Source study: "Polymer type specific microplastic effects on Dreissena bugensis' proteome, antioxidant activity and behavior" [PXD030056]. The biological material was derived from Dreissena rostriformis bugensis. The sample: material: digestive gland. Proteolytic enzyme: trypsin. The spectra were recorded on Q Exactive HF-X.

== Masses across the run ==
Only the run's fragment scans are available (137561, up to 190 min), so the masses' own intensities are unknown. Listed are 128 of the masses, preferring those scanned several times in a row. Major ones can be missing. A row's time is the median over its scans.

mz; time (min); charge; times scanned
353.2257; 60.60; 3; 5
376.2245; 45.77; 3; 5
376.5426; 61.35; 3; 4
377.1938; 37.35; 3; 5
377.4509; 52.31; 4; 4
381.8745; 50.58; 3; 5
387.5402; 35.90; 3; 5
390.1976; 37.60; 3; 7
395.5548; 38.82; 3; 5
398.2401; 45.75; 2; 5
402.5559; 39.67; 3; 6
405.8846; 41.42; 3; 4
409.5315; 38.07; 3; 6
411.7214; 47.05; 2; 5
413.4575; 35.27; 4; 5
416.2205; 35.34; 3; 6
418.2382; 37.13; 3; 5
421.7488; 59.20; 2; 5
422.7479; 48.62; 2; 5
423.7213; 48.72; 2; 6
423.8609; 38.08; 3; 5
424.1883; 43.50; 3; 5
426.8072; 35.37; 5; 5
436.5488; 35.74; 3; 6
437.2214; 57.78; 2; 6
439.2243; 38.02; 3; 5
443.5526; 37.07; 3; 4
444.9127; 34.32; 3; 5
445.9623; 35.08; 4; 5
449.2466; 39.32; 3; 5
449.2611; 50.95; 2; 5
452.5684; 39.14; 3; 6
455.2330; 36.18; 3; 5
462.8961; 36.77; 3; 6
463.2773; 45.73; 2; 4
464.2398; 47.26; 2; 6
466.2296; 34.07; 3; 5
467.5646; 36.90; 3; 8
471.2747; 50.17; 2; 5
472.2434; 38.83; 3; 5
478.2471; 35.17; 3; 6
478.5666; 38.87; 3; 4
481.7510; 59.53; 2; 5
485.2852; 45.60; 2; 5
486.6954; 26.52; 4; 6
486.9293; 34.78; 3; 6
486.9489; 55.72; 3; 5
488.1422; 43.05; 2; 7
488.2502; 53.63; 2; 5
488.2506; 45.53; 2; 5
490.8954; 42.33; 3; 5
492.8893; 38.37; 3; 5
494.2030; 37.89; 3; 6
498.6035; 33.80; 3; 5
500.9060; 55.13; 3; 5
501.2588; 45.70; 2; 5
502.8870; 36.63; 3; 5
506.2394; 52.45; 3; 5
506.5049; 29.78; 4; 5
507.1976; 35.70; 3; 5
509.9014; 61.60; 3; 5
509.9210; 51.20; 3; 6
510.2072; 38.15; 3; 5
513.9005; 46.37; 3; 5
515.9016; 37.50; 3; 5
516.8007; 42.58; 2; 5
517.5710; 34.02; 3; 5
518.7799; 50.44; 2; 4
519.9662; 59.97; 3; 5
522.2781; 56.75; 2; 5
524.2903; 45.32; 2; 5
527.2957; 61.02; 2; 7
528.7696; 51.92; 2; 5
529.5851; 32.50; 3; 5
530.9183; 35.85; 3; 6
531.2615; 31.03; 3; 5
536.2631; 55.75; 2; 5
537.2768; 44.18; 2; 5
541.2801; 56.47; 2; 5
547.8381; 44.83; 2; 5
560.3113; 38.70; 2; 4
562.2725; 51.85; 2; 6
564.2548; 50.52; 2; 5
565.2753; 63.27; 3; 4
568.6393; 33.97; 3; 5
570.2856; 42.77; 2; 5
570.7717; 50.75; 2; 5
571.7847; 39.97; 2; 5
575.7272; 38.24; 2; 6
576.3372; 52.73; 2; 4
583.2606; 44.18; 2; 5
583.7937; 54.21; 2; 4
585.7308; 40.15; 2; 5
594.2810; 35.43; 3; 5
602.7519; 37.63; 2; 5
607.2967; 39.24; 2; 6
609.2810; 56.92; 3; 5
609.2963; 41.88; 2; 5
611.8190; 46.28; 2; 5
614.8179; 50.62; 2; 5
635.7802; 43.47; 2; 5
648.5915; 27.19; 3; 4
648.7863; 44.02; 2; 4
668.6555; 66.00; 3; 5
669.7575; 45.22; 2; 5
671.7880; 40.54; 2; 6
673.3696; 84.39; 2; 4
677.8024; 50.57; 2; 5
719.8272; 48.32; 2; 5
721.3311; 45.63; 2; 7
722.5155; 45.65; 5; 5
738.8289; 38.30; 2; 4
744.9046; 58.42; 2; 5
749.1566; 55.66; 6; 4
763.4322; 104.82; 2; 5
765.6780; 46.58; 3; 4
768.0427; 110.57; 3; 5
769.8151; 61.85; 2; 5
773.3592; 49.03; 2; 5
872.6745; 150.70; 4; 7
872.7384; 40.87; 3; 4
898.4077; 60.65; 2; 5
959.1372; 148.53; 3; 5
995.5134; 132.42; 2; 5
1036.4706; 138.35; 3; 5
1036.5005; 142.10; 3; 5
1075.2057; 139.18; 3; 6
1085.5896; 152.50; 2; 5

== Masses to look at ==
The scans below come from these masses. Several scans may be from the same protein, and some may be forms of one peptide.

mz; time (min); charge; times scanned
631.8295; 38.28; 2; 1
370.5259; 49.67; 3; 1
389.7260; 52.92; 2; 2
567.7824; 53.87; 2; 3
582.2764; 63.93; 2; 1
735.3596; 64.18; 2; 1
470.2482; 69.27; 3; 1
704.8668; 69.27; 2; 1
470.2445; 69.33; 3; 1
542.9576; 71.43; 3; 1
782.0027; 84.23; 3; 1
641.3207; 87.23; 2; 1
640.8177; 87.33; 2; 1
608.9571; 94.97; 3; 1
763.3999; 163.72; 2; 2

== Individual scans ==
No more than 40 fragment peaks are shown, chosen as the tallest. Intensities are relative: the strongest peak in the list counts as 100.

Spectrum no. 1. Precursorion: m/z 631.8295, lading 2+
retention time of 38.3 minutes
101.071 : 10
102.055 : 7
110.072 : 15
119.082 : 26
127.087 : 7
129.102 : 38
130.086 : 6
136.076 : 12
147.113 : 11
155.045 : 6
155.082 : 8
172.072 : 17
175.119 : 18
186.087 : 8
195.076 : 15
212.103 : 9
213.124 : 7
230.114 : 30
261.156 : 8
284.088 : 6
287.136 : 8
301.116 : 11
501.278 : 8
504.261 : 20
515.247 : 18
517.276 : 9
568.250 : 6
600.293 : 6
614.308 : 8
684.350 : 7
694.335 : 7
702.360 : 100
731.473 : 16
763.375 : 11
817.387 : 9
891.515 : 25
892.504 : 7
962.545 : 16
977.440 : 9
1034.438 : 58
Potential peptides: {"GNEAC(+71.04)STILRK": "35%"}
From: C-type lectin domain-containing protein (DPMN_163140, A0A9D4EW71, Dreissena polymorpha), if the peptide is right
Labelled peaks:
Imm-E 102.055
y1-H2O 129.102
y1-NH3 130.086
y1 147.113
b2-NH3 155.045
b2 172.072
b3-NH3 284.088
b3 301.116
y7 891.515
y8 962.545

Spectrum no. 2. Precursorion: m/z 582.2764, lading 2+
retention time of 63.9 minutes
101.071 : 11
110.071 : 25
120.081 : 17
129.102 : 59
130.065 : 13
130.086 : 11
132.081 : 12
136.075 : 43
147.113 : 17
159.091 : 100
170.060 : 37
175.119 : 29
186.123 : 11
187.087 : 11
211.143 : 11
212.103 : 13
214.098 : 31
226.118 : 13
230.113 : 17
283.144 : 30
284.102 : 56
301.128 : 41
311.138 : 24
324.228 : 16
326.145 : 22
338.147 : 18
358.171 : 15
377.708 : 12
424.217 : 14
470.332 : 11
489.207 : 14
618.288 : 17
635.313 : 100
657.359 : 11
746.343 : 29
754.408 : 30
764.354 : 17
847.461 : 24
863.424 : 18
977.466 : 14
Potential peptides: {"WNVEPNNYK": "99%"}
From: C-type lectin domain-containing protein (DPMN_163140, A0A9D4EW71, Dreissena polymorpha)
Labelled peaks:
y1-H2O 129.102
y1-NH3 130.086
Imm-Y 136.075
y1 147.113
Imm-W 159.091
PN internal 212.103
b2-NH3 284.102
b2 301.128
PNN internal 326.145
y3 424.217
PNNY internal 489.207
y5-NH3 618.288
y5 635.313
y6-H2O 746.343
y6 764.354
y7 863.424
y8 977.466

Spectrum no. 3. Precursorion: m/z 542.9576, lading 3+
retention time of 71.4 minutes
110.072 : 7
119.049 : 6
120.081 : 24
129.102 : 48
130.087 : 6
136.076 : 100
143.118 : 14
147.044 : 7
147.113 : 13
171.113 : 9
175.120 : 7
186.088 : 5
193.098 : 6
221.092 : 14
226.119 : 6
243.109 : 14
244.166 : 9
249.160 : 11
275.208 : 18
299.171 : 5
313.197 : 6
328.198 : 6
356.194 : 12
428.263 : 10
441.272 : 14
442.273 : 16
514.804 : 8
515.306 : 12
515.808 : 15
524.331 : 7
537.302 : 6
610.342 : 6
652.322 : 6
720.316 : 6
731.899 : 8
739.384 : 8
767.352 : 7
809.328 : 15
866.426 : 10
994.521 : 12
Potential peptides: {"YGANLIKVDDFDKK isolated at M+1": "99%"}
From: C-type lectin domain-containing protein (DPMN_163140, A0A9D4EW71, Dreissena polymorpha)
Labelled peaks:
Imm-F 120.081
y1-H2O 129.102
y1-NH3 130.087
Imm-Y 136.076
y1 147.113
AN internal 186.088
a2 193.098
b2 221.092
GAN internal 243.109
y2 275.208
ANL internal 299.171
GANL internal 356.194
y4 537.302
y5 652.322
y13²⁺ 731.899
y6 767.352
y7 866.426
y8 994.521

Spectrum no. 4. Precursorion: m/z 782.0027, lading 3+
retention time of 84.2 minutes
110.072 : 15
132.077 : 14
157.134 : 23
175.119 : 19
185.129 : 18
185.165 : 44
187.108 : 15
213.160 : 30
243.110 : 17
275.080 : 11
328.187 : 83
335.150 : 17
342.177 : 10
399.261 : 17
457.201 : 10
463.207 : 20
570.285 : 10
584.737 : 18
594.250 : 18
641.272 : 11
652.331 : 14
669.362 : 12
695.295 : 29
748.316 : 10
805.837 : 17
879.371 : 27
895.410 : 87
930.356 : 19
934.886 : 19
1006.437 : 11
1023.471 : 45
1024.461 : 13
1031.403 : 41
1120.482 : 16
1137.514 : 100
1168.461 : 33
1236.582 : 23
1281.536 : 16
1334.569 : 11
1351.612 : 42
Potential peptides: {"LANC(+57.02)QFDDVLHTNC(+57.02)YSC(+57.02)AR": "99%"}
From: Uncharacterized protein (DPMN_094345, A0A9D4L4Y7, Dreissena polymorpha)
Labelled peaks:
Imm-H 110.072
a2 157.134
y1 175.119
b2 185.129
y9²⁺ 584.737
y10²⁺ 641.272
y13²⁺ 805.837
y14²⁺ 879.371
y7 930.356
y15-NH3²⁺ 934.886
y8 1031.403
y9 1168.461
y10 1281.536
Apparently also in the isolation window: VLDVNQISTMQC(+57.02)R [z=2] - b2 213.160, b3 328.187, y2 335.150, y3 463.207, y4 594.250, y5 695.295, y7 895.410, y8 1023.471, y9 1137.514, y10 1236.582, y11 1351.612

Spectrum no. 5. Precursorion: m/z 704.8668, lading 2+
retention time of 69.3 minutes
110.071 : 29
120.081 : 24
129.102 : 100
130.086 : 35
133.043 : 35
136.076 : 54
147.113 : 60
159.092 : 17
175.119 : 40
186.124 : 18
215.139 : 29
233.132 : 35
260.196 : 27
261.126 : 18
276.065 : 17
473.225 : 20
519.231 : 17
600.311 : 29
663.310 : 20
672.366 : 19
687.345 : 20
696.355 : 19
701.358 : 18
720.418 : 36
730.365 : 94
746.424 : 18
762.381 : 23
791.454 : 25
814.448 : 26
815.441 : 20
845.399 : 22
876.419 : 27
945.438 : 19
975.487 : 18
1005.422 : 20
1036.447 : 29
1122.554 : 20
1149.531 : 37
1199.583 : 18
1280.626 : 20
Potential peptides: {"KGTFNDVNC(+57.02)LIK": "99%"}
From: C-type lectin domain-containing protein (DPMN_163140, A0A9D4EW71, Dreissena polymorpha)
Labelled peaks:
Imm-F 120.081
y1-H2O 129.102
y1-NH3 130.086
Imm-C(cam) 133.043
y1 147.113
b2 186.124
y2 260.196
b6 663.310
p-NH3²⁺ 696.355
y6 746.424
b7 762.381
b8 876.419
y8 975.487
b9 1036.447
y9 1122.554
b10 1149.531
y11 1280.626

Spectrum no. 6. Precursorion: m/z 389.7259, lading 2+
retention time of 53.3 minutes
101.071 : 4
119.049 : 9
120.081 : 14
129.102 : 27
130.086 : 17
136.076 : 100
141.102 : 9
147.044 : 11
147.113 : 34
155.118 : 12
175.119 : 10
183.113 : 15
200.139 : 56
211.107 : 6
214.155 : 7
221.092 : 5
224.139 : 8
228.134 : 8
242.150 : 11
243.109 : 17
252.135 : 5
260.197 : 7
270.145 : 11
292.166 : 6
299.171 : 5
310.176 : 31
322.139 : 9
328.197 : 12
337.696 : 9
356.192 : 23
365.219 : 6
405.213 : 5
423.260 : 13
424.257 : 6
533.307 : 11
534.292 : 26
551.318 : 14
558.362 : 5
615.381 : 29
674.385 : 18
Potential peptides: {"YGANLIK": "70%"}
From: C-type lectin domain-containing protein (DPMN_163140, A0A9D4EW71, Dreissena polymorpha), if the peptide is right
Labelled peaks:
y1-H2O 129.102
y1-NH3 130.086
Imm-Y 136.076
y1 147.113
b2 221.092
GAN internal 243.109
y2 260.197
ANL internal 299.171
GANL internal 356.192
y5 558.362
y6 615.381

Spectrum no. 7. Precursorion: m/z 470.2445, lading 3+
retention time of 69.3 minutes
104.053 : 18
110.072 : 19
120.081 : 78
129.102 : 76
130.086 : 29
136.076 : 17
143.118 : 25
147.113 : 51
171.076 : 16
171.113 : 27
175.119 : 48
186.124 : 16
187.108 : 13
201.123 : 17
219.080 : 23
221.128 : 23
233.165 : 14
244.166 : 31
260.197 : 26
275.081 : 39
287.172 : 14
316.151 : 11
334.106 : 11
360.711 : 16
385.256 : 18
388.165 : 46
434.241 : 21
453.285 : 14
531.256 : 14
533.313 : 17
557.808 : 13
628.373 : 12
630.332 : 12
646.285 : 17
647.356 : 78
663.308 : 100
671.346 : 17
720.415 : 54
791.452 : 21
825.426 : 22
Same neutral mass as scan 5, in a different charge state and at about the same time. Recurring here: that scan's b2, b6, y1 and y2.
Potential peptides: {"KGTFNDVNC(+57.02)LIK": "99%"}
From: C-type lectin domain-containing protein (DPMN_163140, A0A9D4EW71, Dreissena polymorpha)
Labelled peaks:
Imm-F 120.081
y1-H2O 129.102
y1-NH3 130.086
y1 147.113
b2 186.124
y2 260.197
NC(+57.02) internal 275.081
b3 287.172
NC(+57.02)L internal 388.165
b4 434.241
b5-NH3 531.256
y4 533.313
y5-NH3 630.332
b6-NH3 646.285
y5 647.356
b6 663.308

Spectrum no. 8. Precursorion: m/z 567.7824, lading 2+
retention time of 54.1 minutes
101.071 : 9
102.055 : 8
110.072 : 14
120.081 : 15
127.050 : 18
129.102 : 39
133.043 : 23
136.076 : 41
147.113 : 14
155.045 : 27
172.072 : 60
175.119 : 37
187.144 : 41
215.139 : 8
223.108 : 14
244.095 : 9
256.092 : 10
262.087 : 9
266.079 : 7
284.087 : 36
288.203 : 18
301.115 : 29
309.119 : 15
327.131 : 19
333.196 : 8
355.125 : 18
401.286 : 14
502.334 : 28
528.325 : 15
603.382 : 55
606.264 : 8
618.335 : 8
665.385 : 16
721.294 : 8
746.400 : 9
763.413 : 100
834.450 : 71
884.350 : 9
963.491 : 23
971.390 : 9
Potential peptides: {"GNEAC(+71.04)STILR": "75%"}
From: C-type lectin domain-containing protein (DPMN_163140, A0A9D4EW71, Dreissena polymorpha), if the peptide is right
Labelled peaks:
Imm-E 102.055
b2-NH3 155.045
b2 172.072
y1 175.119
TI-CO internal 187.144
TI internal 215.139
NE internal 244.095
C(+71.04)S internal 262.087
b3-NH3 284.087
y2 288.203
b3 301.115
b4-NH3 355.125
y3 401.286
y4 502.334
y6 763.413
y7 834.450
y8 963.491

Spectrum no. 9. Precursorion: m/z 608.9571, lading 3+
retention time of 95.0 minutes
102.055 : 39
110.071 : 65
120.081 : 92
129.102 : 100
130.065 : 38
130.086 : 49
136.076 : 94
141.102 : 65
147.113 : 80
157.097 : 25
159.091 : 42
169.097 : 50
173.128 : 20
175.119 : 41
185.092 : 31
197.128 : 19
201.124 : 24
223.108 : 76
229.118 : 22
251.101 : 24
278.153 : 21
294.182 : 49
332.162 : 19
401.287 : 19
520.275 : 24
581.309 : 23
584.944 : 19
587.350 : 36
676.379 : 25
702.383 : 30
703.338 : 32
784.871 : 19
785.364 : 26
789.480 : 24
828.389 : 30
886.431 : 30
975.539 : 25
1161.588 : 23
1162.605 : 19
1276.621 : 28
Potential peptides: {"APSYEDGEWLRPEFK isolated at M+1": "99%"}
From: GPR158/179 extracellular domain-containing protein (DPMN_046425, A0A9D4D651, Dreissena polymorpha)
Labelled peaks:
Imm-E 102.055
Imm-F 120.081
y1-H2O 129.102
y1-NH3 130.086
Imm-Y 136.076
a2 141.102
y1 147.113
PS-CO internal 157.097
Imm-W 159.091
b2 169.097
PS internal 185.092
SY-CO internal 223.108
SY internal 251.101
y2 294.182
y4 520.275
y9²⁺ 581.309
y14³⁺ 584.944
y5 676.379
y11²⁺ 703.338
y12²⁺ 784.871
y13²⁺ 828.389
y7 975.539
y9 1161.588
y10 1276.621

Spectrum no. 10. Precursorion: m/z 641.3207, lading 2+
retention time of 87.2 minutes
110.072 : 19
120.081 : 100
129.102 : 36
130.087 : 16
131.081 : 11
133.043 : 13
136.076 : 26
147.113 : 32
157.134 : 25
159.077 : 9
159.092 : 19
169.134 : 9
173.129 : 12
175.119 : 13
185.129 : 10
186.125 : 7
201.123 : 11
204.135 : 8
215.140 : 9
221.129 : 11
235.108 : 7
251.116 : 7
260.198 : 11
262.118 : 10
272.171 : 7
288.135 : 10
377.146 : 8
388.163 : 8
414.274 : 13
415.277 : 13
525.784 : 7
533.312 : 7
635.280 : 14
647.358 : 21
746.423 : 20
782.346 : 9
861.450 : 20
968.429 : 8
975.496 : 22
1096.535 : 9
Potential peptides: {"GTFNDVNC(+57.02)LIK isolated at M+1": "99%"}
From: C-type lectin domain-containing protein (DPMN_163140, A0A9D4EW71, Dreissena polymorpha)
Labelled peaks:
Imm-F 120.081
y1-H2O 129.102
y1-NH3 130.087
a2 131.081
Imm-C(cam) 133.043
y1 147.113
b2 159.077
y2 260.198
FN internal 262.118
b3-H2O 288.135
FND internal 377.146
NC(+57.02)L internal 388.163
y4 533.312
y5 647.358
y6 746.423
y7 861.450
y8 975.496

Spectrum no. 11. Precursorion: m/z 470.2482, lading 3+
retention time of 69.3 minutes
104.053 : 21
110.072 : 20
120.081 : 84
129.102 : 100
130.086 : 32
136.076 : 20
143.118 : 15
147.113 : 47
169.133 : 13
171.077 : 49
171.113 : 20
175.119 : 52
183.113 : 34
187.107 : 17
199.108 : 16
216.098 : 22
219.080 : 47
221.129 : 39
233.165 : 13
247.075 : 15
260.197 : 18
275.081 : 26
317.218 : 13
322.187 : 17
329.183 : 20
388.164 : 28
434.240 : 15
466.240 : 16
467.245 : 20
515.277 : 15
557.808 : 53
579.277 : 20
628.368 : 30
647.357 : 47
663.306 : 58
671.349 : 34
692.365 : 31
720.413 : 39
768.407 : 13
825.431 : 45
The same neutral mass as scan 5, at another charge and at about the same time. The peaks in common include scan 5's b6, y1 and y2.
Potential peptides: {"KGTFNDVNC(+57.02)LIK": "90%"}
From: C-type lectin domain-containing protein (DPMN_163140, A0A9D4EW71, Dreissena polymorpha)
Labelled peaks:
Imm-F 120.081
y1-H2O 129.102
y1-NH3 130.086
y1 147.113
y2 260.197
NC(+57.02)L internal 388.164
b4 434.240
y5 647.357
b6 663.306

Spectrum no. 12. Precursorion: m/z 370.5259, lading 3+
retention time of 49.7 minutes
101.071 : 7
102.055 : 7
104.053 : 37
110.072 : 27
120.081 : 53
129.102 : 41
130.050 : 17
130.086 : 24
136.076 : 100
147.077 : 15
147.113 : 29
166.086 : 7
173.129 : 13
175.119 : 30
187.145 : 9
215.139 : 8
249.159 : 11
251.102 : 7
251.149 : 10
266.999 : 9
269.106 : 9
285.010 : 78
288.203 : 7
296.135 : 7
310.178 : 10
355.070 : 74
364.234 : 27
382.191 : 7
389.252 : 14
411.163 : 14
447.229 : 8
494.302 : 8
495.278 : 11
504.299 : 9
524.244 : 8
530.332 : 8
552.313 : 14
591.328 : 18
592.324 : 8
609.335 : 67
Potential peptides: {"LYDSHALYK": "90%"}
From: Uncharacterized protein (DPMN_094345, A0A9D4L4Y7, Dreissena polymorpha)
Labelled peaks:
Imm-H 110.072
y1-H2O 129.102
y1-NH3 130.086
Imm-Y 136.076
y2-NH3²⁺ 147.077
y1 147.113
a2 249.159
SHA internal 296.135
y2 310.178
DSHA internal 411.163
y4 494.302

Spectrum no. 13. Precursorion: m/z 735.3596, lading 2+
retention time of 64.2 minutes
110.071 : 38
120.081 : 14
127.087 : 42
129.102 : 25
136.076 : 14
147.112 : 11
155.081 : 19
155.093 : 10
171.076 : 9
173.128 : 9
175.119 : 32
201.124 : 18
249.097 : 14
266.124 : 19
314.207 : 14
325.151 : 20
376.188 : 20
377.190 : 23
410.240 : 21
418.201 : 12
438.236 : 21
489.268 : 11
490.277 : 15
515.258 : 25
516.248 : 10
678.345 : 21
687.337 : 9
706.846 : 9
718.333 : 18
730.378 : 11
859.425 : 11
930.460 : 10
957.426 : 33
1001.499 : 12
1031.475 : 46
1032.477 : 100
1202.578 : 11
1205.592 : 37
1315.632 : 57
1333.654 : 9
Potential peptides: {"SILAQPTEDPENR": "60%"}
From: Uncharacterized protein (DPMN_055433, A0A9D4HQN3, Dreissena polymorpha), if the peptide is right
Labelled peaks:
a2 173.128
y1 175.119
b2 201.124
b3 314.207
y3 418.201
y4 515.258
y8 957.426

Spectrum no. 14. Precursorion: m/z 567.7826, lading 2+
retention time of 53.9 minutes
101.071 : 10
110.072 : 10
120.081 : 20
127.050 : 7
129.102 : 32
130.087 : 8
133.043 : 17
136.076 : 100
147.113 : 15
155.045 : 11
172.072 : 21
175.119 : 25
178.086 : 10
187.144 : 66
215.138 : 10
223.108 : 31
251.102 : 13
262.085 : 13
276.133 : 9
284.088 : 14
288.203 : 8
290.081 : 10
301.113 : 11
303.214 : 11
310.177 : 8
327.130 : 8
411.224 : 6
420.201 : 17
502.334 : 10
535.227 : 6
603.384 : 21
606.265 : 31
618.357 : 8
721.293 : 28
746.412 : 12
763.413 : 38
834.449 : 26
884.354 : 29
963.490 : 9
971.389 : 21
Potential peptides: {"GNEAC(+71.04)STILR": "75%"}
From: C-type lectin domain-containing protein (DPMN_163140, A0A9D4EW71, Dreissena polymorpha), if the peptide is right
Labelled peaks:
b2-NH3 155.045
b2 172.072
y1 175.119
b3-NH3 284.088
y2 288.203
b3 301.113
y4 502.334
y6 763.413
y7 834.449
y8 963.490

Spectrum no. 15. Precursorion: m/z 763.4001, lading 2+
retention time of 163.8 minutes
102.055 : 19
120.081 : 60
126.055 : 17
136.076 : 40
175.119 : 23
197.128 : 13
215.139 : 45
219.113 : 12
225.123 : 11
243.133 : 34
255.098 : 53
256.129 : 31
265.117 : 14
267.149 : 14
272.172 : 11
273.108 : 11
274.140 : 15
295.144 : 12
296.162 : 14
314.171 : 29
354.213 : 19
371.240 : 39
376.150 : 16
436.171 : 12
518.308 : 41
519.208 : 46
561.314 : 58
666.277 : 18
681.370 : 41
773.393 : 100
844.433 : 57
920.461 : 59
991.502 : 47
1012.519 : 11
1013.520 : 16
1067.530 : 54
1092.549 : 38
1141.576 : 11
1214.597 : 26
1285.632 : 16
Potential peptides: unknown

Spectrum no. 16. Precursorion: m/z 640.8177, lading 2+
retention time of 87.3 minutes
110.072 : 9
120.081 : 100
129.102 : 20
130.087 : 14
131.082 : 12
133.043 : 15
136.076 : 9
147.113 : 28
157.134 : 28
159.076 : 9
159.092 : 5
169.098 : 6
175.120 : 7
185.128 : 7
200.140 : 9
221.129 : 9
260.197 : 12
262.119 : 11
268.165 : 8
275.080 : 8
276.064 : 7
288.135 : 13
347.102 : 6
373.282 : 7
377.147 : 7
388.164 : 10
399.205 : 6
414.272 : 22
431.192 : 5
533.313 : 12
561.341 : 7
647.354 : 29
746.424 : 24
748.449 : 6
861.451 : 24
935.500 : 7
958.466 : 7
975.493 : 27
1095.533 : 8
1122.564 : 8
Compared with scan 7, the neutral mass is about 128.09 Da lighter. The peaks in common include that scan's y1, y2, y4 and y5. Shifted by that mass: that scan's b3 to 159.076 (b2 here).
Potential peptides: {"GTFNDVNC(+57.02)LIK": "99%"}
From: C-type lectin domain-containing protein (DPMN_163140, A0A9D4EW71, Dreissena polymorpha)
Labelled peaks:
Imm-F 120.081
y1-H2O 129.102
y1-NH3 130.087
a2 131.082
Imm-C(cam) 133.043
y1 147.113
b2 159.076
y2 260.197
FN internal 262.119
NC(+57.02) internal 275.080
b3-H2O 288.135
y3 373.282
FND internal 377.147
NC(+57.02)L internal 388.164
y4 533.313
y5 647.354
y6 746.424
y7 861.451
y8-NH3 958.466
y8 975.493
y9 1122.564

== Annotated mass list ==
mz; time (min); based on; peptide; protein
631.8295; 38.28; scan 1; GNEAC(+71.04)STILRK (only a guess); C-type lectin domain-containing protein (A0A9D4EW71), if the peptide is right
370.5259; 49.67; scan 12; LYDSHALYK; Uncharacterized protein (A0A9D4L4Y7)
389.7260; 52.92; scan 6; YGANLIK (uncertain); C-type lectin domain-containing protein (A0A9D4EW71), if the peptide is right
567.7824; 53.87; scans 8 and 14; GNEAC(+71.04)STILR (uncertain); C-type lectin domain-containing protein (A0A9D4EW71), if the peptide is right
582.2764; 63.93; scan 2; WNVEPNNYK; C-type lectin domain-containing protein (A0A9D4EW71)
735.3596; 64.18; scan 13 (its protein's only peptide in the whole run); SILAQPTEDPENR (uncertain); Uncharacterized protein (A0A9D4HQN3), if the peptide is right (rests on one peptide)
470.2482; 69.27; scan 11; KGTFNDVNC(+57.02)LIK; C-type lectin domain-containing protein (A0A9D4EW71)
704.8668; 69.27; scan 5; KGTFNDVNC(+57.02)LIK; C-type lectin domain-containing protein (A0A9D4EW71)
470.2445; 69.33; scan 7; KGTFNDVNC(+57.02)LIK; C-type lectin domain-containing protein (A0A9D4EW71)
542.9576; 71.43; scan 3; YGANLIKVDDFDKK isolated at M+1; C-type lectin domain-containing protein (A0A9D4EW71)
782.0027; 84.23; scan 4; LANC(+57.02)QFDDVLHTNC(+57.02)YSC(+57.02)AR; Uncharacterized protein (A0A9D4L4Y7)
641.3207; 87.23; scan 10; GTFNDVNC(+57.02)LIK isolated at M+1; C-type lectin domain-containing protein (A0A9D4EW71)
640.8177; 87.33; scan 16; GTFNDVNC(+57.02)LIK; C-type lectin domain-containing protein (A0A9D4EW71)
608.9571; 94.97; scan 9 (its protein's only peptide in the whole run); APSYEDGEWLRPEFK isolated at M+1; GPR158/179 extracellular domain-containing protein (A0A9D4D651) (rests on one peptide)
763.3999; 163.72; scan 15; unlabelled; -

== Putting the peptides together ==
- Scans 2, 3, 5, 7, 10, 11 and 16: 4 peptides of C-type lectin domain-containing protein (DPMN_163140, A0A9D4EW71, Dreissena polymorpha). These scans cover residues 294-307, 350-358 and 369-380 of its 582 residues. Scans 1, 6, 8 and 14 may belong here too.
- Scans 4 and 12: 2 peptides of Uncharacterized protein (DPMN_094345, A0A9D4L4Y7, Dreissena polymorpha). These scans cover residues 78-105 of its 243 residues.